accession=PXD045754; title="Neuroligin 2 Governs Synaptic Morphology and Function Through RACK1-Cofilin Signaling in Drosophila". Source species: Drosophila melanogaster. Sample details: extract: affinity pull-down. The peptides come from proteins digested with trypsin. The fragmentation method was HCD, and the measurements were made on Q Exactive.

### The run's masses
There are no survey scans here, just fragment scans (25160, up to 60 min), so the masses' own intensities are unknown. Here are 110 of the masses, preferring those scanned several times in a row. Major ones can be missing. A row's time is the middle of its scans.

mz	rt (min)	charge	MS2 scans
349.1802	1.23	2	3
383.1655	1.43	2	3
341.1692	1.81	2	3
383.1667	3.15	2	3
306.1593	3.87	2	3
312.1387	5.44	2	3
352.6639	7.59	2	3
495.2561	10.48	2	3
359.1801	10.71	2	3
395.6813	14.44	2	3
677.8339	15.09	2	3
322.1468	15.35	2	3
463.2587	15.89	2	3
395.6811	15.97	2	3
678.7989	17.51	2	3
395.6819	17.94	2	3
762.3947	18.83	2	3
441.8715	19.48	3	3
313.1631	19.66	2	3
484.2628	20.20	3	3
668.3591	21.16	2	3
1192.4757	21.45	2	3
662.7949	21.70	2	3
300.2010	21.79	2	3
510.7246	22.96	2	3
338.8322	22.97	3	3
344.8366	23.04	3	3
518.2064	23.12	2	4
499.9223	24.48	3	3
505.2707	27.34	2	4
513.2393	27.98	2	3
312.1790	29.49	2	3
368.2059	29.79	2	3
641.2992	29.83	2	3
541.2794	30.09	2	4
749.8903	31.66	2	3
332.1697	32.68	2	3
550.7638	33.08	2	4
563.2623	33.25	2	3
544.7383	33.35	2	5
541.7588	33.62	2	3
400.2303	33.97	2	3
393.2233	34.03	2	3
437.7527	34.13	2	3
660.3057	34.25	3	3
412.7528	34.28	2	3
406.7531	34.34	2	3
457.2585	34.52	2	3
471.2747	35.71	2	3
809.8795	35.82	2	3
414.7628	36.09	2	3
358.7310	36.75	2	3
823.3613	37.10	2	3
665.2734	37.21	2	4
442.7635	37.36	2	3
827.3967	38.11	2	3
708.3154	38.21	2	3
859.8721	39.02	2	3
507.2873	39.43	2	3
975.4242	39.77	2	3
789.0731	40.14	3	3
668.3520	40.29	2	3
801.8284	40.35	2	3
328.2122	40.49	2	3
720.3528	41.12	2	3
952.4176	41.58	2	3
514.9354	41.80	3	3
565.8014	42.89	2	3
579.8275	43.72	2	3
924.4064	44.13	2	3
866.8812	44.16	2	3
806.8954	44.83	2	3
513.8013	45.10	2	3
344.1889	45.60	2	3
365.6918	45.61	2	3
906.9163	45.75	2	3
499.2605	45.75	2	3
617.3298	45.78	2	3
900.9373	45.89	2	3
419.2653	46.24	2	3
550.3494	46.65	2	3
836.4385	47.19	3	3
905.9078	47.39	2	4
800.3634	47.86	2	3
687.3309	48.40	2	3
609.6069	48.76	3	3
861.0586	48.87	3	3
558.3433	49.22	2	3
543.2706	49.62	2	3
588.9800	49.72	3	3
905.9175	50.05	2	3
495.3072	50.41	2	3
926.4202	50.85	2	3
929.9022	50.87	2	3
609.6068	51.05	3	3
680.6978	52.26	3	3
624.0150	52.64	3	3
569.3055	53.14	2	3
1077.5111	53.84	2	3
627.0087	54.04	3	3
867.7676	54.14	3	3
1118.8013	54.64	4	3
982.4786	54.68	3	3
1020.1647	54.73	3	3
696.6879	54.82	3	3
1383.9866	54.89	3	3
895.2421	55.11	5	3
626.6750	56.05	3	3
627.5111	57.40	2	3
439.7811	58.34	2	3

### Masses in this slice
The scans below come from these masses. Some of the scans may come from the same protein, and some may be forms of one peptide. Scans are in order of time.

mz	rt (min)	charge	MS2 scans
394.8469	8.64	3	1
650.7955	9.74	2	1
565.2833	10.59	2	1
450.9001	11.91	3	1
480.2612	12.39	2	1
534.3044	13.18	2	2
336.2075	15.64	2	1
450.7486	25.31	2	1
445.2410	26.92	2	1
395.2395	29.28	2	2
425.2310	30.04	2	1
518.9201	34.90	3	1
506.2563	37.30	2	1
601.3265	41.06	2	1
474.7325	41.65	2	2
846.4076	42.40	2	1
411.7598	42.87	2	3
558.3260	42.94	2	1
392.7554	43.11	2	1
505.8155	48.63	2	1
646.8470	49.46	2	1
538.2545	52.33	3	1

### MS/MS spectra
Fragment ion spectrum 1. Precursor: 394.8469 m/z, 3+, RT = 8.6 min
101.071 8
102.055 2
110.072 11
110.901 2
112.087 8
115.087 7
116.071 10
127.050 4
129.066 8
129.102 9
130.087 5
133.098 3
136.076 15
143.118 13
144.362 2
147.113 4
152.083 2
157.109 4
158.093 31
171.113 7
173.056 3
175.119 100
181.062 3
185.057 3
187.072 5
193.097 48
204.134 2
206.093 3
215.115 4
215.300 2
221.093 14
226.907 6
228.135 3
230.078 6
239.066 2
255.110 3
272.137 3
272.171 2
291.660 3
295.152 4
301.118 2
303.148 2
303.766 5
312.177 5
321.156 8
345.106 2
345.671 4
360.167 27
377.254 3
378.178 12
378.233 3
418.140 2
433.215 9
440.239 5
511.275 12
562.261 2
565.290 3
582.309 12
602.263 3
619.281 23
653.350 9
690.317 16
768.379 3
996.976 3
Assignment: AGGDNDAAAQHR (prob. 0.99)
Source protein: V-type proton ATPase subunit a (Vha100-2, Q9VE75)
Peak annotations: 175.119 [y1], 158.093 [a3], 582.309 [y5], 511.275 [y4], 110.072 [imm H], 653.350 [y6], 112.087 [imm R-17], 101.071 [a2], 129.066 [b2], 230.078 [int(GGD)], 312.177 [y2], 440.239 [y3], 157.109 [y1-18], 295.152 [y2-17], 565.290 [y5-17], 291.660 [y5^2+], 768.379 [y7], 345.106 [int(DND)], 301.118 [b4]

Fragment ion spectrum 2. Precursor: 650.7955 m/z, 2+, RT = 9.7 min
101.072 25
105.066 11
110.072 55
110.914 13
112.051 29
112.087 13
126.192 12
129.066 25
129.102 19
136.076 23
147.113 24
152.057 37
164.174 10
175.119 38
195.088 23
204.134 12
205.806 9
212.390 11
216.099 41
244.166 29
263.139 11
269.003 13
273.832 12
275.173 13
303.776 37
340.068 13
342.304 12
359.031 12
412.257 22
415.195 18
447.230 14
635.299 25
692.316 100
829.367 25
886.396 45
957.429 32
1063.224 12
Assignment: GASQAGHGGMGNTR (prob. 0.99)
Source protein: GH21596p (Dmel\CG5023, Q9I7J0)
Peak annotations: 692.316 [y7], 110.072 [imm H], 886.396 [y9], 216.099 [b3], 175.119 [y1], 957.429 [y10], 829.367 [y8], 101.072 [a2], 635.299 [y6], 129.066 [b2], 195.088 [int(GH)], 415.195 [b5], 447.230 [y4], 112.087 [imm R-17]

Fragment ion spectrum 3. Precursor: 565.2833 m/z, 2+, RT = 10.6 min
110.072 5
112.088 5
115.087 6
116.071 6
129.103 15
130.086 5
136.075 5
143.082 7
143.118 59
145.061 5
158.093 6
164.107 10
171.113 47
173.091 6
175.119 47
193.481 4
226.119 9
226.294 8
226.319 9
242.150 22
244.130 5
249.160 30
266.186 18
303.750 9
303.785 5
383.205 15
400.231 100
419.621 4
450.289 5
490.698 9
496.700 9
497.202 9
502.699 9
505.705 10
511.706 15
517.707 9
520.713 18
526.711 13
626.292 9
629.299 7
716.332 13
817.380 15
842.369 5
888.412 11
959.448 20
Assignment: AVAATSNDPQR (prob. 0.99)
Source protein: Mitochondrial import receptor subunit TOM22 homolog (mge, Q9VZL1)
Peak annotations: 400.231 [y3], 143.118 [a2], 171.113 [b2], 175.119 [y1], 242.150 [b3], 959.448 [y9], 383.205 [y3-17], 817.380 [y7], 716.332 [y6], 888.412 [y8], 226.119 [int(PQ)], 143.082 [int(AA)], 629.299 [y5], 115.087 [int(AA-28)], 158.093 [y1-17], 173.091 [int(AT)], 244.130 [int(AAT)], 112.088 [imm R-17]

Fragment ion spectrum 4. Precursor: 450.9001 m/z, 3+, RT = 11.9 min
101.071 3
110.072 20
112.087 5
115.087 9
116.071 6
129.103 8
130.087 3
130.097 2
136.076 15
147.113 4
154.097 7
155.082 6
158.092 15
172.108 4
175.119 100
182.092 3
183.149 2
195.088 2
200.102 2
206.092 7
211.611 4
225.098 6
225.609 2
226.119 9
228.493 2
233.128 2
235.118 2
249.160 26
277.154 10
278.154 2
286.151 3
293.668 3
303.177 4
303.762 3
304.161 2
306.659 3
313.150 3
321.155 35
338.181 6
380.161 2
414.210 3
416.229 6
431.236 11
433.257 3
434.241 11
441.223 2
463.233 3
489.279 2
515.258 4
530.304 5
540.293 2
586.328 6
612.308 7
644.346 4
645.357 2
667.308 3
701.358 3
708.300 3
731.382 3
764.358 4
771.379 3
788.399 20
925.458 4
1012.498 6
Assignment: LPQSHGSNVQQR (prob. 0.99)
Source protein: Endoribonuclease Dcr-2 (Dcr-2, A1ZAW0)
Peak annotations: 175.119 [y1], 110.072 [imm H], 788.399 [y7], 158.092 [y1-17], 431.236 [y3], 226.119 [int(PQ)], 225.098 [int(SH)], 1012.498 [y9], 112.087 [imm R-17], 530.304 [y4], 925.458 [y8], 644.346 [y5], 303.177 [y2], 731.382 [y6], 313.150 [int(PQS)], 414.210 [y3-17], 286.151 [y2-17], 771.379 [y7-17], 101.071 [imm Q], 463.233 [y8^2+], 195.088 [int(HG)], 183.149 [a2]

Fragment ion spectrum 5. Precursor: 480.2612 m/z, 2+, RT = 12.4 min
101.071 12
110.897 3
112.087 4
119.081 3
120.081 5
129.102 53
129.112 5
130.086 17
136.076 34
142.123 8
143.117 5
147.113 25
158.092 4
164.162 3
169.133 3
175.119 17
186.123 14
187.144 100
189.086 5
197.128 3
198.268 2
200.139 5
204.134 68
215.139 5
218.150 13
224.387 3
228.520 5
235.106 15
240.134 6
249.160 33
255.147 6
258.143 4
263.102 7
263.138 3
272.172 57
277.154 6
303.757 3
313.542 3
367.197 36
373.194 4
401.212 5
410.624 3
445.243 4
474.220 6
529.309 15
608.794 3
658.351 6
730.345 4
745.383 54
Assignment: TISEKEPR (prob. 0.99)
Source protein: Aquaporin (AQP, Q7KY01)
Peak annotations: 187.144 [a2], 272.172 [y2], 745.383 [y6], 175.119 [y1], 529.309 [y4], 255.147 [y2-17], 474.220 [int(SEKE)], 658.351 [y5], 215.139 [b2], 129.112 [imm R], 401.212 [y3], 112.087 [imm R-17], 373.194 [y6^2+], 158.092 [y1-17], 197.128 [b2-18]

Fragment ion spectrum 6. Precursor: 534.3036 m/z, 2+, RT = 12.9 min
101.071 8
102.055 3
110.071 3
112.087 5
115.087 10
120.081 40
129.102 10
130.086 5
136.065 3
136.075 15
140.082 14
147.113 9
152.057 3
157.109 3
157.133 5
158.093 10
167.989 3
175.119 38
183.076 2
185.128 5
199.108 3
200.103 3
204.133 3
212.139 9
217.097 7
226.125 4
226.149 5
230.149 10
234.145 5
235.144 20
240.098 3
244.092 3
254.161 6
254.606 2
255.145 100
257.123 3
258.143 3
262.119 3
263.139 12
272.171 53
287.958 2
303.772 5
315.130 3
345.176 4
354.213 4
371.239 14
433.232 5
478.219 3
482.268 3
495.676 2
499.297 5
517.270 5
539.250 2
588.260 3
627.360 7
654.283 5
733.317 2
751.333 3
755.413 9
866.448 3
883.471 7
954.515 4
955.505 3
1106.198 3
Assignment: IAQQQQPVR (prob. 0.99)
Source protein: Elongator complex protein 1 (Elp1, Q9VGK7)
Peak annotations: 175.119 [y1], 371.239 [y3], 158.093 [y1-17], 755.413 [y6], 101.071 [imm Q], 883.471 [y7], 627.360 [y5], 157.133 [a2], 112.087 [imm R-17], 499.297 [y4], 185.128 [b2], 354.213 [y3-17], 954.515 [y8], 866.448 [y7-17], 157.109 [y1-18], 482.268 [y4-17]

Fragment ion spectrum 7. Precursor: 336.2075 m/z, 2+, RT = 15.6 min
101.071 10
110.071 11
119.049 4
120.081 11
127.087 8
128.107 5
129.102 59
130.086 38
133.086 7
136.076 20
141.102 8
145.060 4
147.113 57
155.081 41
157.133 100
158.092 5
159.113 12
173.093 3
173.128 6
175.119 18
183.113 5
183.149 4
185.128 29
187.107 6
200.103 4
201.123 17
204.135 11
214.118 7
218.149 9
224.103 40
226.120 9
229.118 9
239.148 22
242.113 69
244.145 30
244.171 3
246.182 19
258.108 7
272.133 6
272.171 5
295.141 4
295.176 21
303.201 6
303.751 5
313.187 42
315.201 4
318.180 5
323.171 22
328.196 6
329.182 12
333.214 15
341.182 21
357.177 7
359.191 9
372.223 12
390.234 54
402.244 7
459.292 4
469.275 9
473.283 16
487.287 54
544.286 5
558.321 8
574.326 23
Assignment: LAPGSVK (prob. 0.99)
Source protein: GH21596p (Dmel\CG5023, Q9I7J0)
Peak annotations: 157.133 [a2], 242.113 [int(PGS)], 129.102 [y1-18], 147.113 [y1], 390.234 [y4], 487.287 [y5], 224.103 [int(PGS-18)], 130.086 [y1-17], 244.145 [y5^2+], 185.128 [b2], 341.182 [int(PGSV)], 246.182 [y2], 333.214 [y3], 372.223 [y4-18], 226.120 [int(APG)], 469.275 [y5-18], 558.321 [y6], 187.107 [y4-17^2+], 315.201 [y3-18]

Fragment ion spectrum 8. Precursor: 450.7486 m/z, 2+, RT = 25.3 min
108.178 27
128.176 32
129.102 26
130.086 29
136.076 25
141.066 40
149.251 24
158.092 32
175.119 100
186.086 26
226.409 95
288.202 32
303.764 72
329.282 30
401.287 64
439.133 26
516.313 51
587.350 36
Assignment: ANQADIIR (prob. 0.99)
Source protein: Ankyrin (Ank, Q24241)
Peak annotations: 175.119 [y1], 401.287 [y3], 516.313 [y4], 587.350 [y5], 288.202 [y2], 158.092 [a2], 186.086 [b2]

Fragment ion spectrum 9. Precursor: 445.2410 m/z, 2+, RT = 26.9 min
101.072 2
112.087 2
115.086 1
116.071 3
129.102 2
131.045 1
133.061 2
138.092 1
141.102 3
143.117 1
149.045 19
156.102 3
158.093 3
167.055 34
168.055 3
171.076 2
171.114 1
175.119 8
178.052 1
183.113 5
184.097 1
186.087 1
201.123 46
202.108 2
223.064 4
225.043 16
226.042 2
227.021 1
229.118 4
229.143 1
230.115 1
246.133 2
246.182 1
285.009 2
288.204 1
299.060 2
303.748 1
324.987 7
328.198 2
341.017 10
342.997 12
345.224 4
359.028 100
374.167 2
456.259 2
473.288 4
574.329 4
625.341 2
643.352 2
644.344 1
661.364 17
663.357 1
Assignment: DLSTQGIR (prob. 0.99)
Source protein: 3-hydroxyacyl-CoA dehydrogenase type-2 (scu, O18404)
Peak annotations: 201.123 [a2], 661.364 [y6], 175.119 [y1], 574.329 [y5], 473.288 [y4], 345.224 [y3], 229.118 [b2], 158.093 [y1-17], 456.259 [y4-17], 101.072 [imm Q], 374.167 [int(STQG)], 328.198 [y3-17], 643.352 [y6-18], 112.087 [imm R-17], 288.204 [y2]

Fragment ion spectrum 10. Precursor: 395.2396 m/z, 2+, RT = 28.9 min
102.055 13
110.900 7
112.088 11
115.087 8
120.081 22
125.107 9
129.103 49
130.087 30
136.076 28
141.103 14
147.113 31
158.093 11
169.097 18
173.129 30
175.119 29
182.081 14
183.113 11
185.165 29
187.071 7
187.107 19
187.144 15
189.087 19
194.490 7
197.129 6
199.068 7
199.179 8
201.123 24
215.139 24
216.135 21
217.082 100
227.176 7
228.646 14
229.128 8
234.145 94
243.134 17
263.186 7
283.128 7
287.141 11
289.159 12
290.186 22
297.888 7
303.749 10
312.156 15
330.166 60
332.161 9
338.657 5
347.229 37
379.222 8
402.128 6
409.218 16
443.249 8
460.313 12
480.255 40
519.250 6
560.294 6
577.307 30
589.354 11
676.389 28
Assignment: LSEIISK (prob. 0.99)
Source protein: Endoribonuclease Dcr-2 (Dcr-2, A1ZAW0)
Peak annotations: 234.145 [y2], 330.166 [b3], 129.103 [y1-18], 347.229 [y3], 147.113 [y1], 173.129 [a2], 130.087 [y1-17], 676.389 [y6], 201.123 [b2], 216.135 [y2-18], 312.156 [b3-18], 102.055 [imm E], 460.313 [y4], 183.113 [b2-18], 589.354 [y5], 443.249 [b4]

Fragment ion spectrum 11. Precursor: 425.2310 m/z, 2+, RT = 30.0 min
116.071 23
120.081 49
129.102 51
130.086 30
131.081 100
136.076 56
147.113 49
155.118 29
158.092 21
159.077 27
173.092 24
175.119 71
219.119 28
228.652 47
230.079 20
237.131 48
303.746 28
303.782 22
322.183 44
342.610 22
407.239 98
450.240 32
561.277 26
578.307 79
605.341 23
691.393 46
Assignment: SAIQQFR (prob. 0.99)
Source protein: Endoribonuclease Dcr-2 (Dcr-2, A1ZAW0)
Peak annotations: 131.081 [a2], 578.307 [y4], 175.119 [y1], 120.081 [imm F], 691.393 [y5], 322.183 [y2], 450.240 [y3], 159.077 [b2], 561.277 [y4-17], 158.092 [y1-17]

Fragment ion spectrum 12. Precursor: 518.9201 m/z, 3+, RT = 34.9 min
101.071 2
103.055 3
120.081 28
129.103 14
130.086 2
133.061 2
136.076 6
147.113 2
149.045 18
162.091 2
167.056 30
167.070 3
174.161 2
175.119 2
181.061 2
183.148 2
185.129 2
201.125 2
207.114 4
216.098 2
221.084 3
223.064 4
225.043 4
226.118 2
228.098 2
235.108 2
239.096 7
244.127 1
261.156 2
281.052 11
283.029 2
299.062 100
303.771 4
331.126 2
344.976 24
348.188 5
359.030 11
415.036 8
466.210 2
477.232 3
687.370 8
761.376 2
Assignment: FSQDFDKPIESGGK (prob. 0.90)
Source protein: Endoribonuclease Dcr-2 (Dcr-2, A1ZAW0)
Peak annotations: 120.081 [imm F], 129.103 [y1-18], 687.370 [y7], 348.188 [y4], 207.114 [a2], 477.232 [y5], 101.071 [imm Q], 130.086 [y1-17], 147.113 [y1], 261.156 [y3], 235.108 [b2], 244.127 [y3-17]

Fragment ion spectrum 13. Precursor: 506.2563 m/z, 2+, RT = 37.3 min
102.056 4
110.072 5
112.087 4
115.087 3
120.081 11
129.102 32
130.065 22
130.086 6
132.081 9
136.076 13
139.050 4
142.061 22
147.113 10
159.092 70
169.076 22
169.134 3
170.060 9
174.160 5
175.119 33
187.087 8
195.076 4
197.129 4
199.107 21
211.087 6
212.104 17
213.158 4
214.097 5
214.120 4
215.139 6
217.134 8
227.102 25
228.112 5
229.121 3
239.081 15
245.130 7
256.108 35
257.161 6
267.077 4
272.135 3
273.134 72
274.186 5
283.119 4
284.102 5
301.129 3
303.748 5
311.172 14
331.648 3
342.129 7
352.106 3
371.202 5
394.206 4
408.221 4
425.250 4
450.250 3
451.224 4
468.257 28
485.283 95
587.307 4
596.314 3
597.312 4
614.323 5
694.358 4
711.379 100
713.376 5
Assignment: NWPEPNVR (prob. 0.98)
Source protein: Malic enzyme (Men-b, E1JIZ4)
Peak annotations: 711.379 [y6], 485.283 [y4], 273.134 [a2], 159.092 [imm W], 175.119 [y1], 468.257 [y4-17], 227.102 [int(PE)], 199.107 [int(PE-28)], 212.104 [int(PN)], 311.172 [int(PNV)], 257.161 [y2-17], 371.202 [y3-17], 614.323 [y5], 274.186 [y2], 284.102 [b2-17], 694.358 [y6-17], 102.056 [imm E], 214.120 [int(NV)], 112.087 [imm R-17], 283.119 [b2-18], 596.314 [y5-18], 301.129 [b2]

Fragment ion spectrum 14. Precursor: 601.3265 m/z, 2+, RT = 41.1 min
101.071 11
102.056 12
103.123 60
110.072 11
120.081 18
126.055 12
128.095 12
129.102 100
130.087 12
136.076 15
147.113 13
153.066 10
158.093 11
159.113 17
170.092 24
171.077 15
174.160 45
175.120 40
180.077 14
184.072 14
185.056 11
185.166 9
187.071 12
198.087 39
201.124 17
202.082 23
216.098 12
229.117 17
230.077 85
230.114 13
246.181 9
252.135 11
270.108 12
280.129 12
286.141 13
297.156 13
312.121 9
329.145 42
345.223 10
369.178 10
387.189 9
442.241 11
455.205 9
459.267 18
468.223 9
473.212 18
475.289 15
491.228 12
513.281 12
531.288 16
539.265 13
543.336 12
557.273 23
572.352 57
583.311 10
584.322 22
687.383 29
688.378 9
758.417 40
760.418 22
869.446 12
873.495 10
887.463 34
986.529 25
Assignment: NDVIGEVTQVK (prob. 0.99)
Source protein: Trans-1,2-dihydrobenzene-1,2-diol dehydrogenase (BVRA, M9PE54)
Peak annotations: 129.102 [y1-18], 230.077 [b2], 329.145 [b3], 202.082 [a2], 760.418 [y7], 475.289 [y4], 147.113 [y1], 102.056 [imm E], 130.087 [y1-17], 101.071 [imm Q], 873.495 [y8], 246.181 [y2], 312.121 [b3-17]

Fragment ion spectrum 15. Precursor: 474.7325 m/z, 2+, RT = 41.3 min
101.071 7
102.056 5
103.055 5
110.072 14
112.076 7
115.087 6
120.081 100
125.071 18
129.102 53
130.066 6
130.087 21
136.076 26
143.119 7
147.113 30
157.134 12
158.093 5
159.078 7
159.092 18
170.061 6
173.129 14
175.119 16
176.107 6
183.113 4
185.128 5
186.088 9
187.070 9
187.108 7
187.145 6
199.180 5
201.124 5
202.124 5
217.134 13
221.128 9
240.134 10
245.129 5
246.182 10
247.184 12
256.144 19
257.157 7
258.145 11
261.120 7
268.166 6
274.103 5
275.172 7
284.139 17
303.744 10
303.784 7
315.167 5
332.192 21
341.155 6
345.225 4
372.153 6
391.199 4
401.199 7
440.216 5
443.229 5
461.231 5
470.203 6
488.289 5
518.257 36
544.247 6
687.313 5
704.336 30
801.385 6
Assignment: FPWGEGQK (prob. 0.99)
Source protein: Levy, isoform A (levy, Q9W1N3)
Peak annotations: 120.081 [imm F], 129.102 [y1-18], 518.257 [y5], 147.113 [y1], 704.336 [y6], 130.087 [y1-17], 332.192 [y3], 256.144 [int(PW-28)], 159.092 [imm W], 284.139 [int(PW)], 217.134 [a2], 258.145 [y2-17], 186.088 [int(GQ)], 187.070 [int(GE)], 275.172 [y2], 159.078 [int(GE-28)], 101.071 [imm Q], 401.199 [y7^2+], 372.153 [int(GEGQ)], 470.203 [int(PWGE)], 801.385 [y7], 158.093 [int(GQ-28)], 687.313 [y6-17], 461.231 [y4], 102.056 [imm E], 315.167 [y3-17], 245.129 [b2], 443.229 [y4-18]

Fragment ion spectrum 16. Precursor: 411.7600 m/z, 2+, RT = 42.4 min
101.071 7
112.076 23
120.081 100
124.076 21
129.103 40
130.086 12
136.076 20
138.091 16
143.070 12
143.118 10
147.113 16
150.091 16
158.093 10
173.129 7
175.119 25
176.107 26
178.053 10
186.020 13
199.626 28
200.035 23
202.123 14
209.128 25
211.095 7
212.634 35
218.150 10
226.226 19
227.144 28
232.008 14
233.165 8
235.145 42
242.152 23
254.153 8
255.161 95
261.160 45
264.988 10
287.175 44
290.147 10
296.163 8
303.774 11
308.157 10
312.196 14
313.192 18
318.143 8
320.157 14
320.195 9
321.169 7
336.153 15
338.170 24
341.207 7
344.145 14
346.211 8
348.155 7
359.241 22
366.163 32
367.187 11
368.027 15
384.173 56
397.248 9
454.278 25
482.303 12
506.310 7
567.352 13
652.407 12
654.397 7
Assignment: none found

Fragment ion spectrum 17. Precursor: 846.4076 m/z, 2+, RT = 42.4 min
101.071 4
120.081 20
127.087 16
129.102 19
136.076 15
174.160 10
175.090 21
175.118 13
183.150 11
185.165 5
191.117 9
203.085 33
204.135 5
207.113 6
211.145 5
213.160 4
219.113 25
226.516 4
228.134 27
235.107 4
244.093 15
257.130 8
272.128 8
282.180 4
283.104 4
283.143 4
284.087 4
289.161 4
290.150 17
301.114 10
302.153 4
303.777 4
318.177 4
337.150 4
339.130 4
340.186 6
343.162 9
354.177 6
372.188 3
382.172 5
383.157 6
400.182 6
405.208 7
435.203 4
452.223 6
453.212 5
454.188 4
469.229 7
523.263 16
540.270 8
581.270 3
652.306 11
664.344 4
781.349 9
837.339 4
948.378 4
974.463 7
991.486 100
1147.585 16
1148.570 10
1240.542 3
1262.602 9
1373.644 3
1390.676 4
Assignment: AMVQDGVPIEEAYNR (prob. 0.99)
Source protein: Malic enzyme (Men-b, E1JIZ4)
Peak annotations: 991.486 [y8], 203.085 [b2], 228.134 [int(VQ)], 175.090 [a2], 523.263 [y4], 1147.585 [y10], 136.076 [imm Y], 244.093 [int(QD)], 175.118 [y1], 652.306 [y5], 183.150 [int(PI-28)], 301.114 [int(QDG)], 1262.602 [y11], 781.349 [y6], 343.162 [int(VQD)], 540.270 [int(PIEEA)], 469.229 [int(PIEE)], 974.463 [y8-17], 340.186 [int(PIE)], 207.113 [int(AY-28)], 400.182 [int(VQDG)], 452.223 [y3], 211.145 [int(PI)], 302.153 [b3], 101.071 [imm Q], 289.161 [y2], 235.107 [int(AY)], 435.203 [y3-17], 1373.644 [y12-17]

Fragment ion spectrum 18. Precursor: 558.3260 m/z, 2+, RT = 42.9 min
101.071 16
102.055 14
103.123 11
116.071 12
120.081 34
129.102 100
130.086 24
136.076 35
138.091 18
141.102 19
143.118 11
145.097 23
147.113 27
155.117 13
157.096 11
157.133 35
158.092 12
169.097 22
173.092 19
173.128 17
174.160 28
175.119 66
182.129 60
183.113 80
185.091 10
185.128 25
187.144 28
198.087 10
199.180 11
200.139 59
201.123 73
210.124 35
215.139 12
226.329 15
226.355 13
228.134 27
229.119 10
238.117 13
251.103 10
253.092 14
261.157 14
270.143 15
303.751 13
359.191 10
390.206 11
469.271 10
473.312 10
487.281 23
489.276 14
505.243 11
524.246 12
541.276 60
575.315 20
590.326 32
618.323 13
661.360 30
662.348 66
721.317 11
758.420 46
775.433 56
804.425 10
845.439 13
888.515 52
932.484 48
Assignment: QVILSSALER (prob. 0.85) or something else (prob. 0.15)
Source protein: SET and MYND domain containing, arthropod-specific, member 2 (SmydA-2, Q9VVV8)
Peak annotations: 175.119 [y1], 662.348 [y6], 200.139 [a2], 775.433 [y7], 888.515 [y8], 210.124 [b2-18], 228.134 [b2], 575.315 [y5], 101.071 [a1], 102.055 [imm E], 158.092 [y1-17], 359.191 [int(LSSA)]

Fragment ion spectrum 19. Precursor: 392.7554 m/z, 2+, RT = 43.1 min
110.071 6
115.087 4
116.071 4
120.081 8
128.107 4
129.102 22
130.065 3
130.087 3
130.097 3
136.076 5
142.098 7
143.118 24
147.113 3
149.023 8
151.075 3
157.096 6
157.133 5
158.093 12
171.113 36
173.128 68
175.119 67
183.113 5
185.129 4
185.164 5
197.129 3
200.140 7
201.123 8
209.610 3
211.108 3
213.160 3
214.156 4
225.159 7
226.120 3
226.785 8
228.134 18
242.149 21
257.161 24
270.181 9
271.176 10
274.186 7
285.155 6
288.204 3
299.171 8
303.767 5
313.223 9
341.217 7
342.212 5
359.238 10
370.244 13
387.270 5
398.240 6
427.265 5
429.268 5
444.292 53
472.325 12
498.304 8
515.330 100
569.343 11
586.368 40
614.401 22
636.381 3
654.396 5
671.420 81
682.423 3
Assignment: LGVAGLVR (prob. 0.99)
Source protein: T-complex protein 1 subunit epsilon (CCT5, Q7KKI0)
Peak annotations: 515.330 [y5], 671.420 [y7], 175.119 [y1], 444.292 [y4], 171.113 [b2], 143.118 [a2], 257.161 [y2-17], 129.102 [int(GV-28)], 614.401 [y6], 242.149 [int(AGL)], 228.134 [int(GVA)], 370.244 [y3-17], 158.093 [y1-17], 270.181 [b3], 313.223 [a4], 498.304 [y5-17], 274.186 [y2], 341.217 [b4], 285.155 [int(GVAG)], 398.240 [b5], 157.096 [int(GV)], 654.396 [y7-17], 427.265 [y4-17], 387.270 [y3], 185.164 [int(LV-28)], 213.160 [int(LV)]

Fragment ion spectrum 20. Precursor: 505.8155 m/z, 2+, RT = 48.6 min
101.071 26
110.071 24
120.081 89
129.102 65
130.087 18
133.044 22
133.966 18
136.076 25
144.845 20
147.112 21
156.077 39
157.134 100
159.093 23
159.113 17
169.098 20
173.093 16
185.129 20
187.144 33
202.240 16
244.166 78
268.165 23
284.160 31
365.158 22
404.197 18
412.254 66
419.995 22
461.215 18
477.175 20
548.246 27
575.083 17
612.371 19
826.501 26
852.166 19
Assignment: AITLSIPAPK (prob. 0.99)
Source protein: Ankyrin (Ank, Q24241)
Peak annotations: 157.134 [a2], 244.166 [y2], 412.254 [y4], 129.102 [y1-18], 826.501 [y8], 268.165 [b3-18], 147.112 [y1], 185.129 [b2], 612.371 [y6], 130.087 [y1-17]

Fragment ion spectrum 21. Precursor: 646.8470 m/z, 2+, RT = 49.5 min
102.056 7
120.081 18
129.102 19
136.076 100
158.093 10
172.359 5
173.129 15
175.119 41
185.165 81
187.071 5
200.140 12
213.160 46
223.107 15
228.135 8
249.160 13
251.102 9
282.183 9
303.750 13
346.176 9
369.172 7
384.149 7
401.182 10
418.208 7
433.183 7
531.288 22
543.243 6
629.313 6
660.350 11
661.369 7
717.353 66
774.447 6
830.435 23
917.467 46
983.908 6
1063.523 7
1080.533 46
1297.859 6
Assignment: VLYSLGELNER (prob. 0.99)
Source protein: Endoribonuclease Dcr-2 (Dcr-2, A1ZAW0)
Peak annotations: 136.076 [imm Y], 185.165 [a2], 717.353 [y6], 917.467 [y8], 1080.533 [y9], 213.160 [b2], 175.119 [y1], 830.435 [y7], 531.288 [y4], 223.107 [int(YS-28)], 200.140 [int(LN-28)], 158.093 [y1-17], 401.182 [y3-17], 251.102 [int(YS)], 228.135 [int(LN)], 102.056 [imm E], 418.208 [y3], 187.071 [int(GE)]

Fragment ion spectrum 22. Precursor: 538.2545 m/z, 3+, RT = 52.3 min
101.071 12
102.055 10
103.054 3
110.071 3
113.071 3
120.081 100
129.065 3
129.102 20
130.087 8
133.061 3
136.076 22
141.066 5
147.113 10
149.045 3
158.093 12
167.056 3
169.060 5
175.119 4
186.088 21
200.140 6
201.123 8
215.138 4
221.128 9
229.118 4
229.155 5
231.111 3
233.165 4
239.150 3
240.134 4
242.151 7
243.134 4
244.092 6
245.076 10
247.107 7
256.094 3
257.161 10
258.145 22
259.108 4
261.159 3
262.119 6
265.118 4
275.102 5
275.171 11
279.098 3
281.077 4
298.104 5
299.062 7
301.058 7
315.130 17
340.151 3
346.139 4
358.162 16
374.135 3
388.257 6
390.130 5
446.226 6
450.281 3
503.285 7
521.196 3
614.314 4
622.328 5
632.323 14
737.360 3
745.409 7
Assignment: NAEYDQFLEDIQK (prob. 0.99)
Source protein: Cofilin/actin-depolymerizing factor homolog (tsr, P45594)
Peak annotations: 120.081 [imm F], 136.076 [imm Y], 258.145 [y2-17], 186.088 [b2], 129.102 [y1-18], 315.130 [b3], 358.162 [int(LED)], 632.323 [y5], 158.093 [a2], 101.071 [imm Q], 275.171 [y2], 147.113 [y1], 245.076 [int(ED)], 257.161 [y2-18], 102.055 [imm E], 130.087 [y1-17], 201.123 [int(DI-28)], 242.151 [int(IQ)], 503.285 [y4], 745.409 [y6], 244.092 [int(DQ)], 388.257 [y3], 169.060 [b2-17], 298.104 [b3-17], 233.165 [int(FL-28)], 229.118 [int(DI)], 215.138 [int(LE-28)], 614.314 [y5-18], 243.134 [int(LE)], 261.159 [int(FL)], 340.151 [int(LED-18)], 279.098 [int(YD)]

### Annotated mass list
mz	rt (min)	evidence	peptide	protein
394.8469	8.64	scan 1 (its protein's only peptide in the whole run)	AGGDNDAAAQHR	Vha100-2 (rests on one peptide)
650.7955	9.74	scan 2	GASQAGHGGMGNTR	GH21596p (Q9I7J0)
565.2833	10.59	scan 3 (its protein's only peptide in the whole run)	AVAATSNDPQR	mge (rests on one peptide)
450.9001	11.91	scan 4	LPQSHGSNVQQR	Dcr-2
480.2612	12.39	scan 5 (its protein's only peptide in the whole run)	TISEKEPR	AQP (rests on one peptide)
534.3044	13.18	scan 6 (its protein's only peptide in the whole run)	IAQQQQPVR	Elp1 (rests on one peptide)
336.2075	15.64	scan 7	LAPGSVK	GH21596p (Q9I7J0)
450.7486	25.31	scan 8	ANQADIIR	Ank
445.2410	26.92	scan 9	DLSTQGIR	scu
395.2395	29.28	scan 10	LSEIISK	Dcr-2
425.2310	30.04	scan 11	SAIQQFR	Dcr-2
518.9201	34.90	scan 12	FSQDFDKPIESGGK	Dcr-2
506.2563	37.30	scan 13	NWPEPNVR	Men-b
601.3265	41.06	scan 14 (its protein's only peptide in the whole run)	NDVIGEVTQVK	BVRA (rests on one peptide)
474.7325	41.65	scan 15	FPWGEGQK	levy
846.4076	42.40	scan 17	AMVQDGVPIEEAYNR	Men-b
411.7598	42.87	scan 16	no label	-
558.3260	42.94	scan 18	QVILSSALER	SmydA-2
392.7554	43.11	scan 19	LGVAGLVR	CCT5
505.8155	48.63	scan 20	AITLSIPAPK	Ank
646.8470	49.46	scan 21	VLYSLGELNER	Dcr-2
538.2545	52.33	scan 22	NAEYDQFLEDIQK	tsr

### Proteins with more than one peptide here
- Scans 2 and 7: 2 peptides of GH21596p (Dmel\CG5023, Q9I7J0). These scans cover residues 46-52 and 154-167 of its 169 residues.
- Scans 4, 10, 11, 12 and 21: 5 peptides of Endoribonuclease Dcr-2 (Dcr-2, A1ZAW0). These scans cover residues 45-58, 445-451, 652-662, 855-866 and 1532-1538 of its 1722 residues.
- Scans 8 and 20: 2 peptides of Ankyrin (Ank, Q24241). These scans cover residues 475-482 and 1154-1163 of its 1549 residues.
- Scans 13 and 17: 2 peptides of Malic enzyme (Men-b, E1JIZ4). These scans cover residues 177-184 and 354-368 of its 624 residues.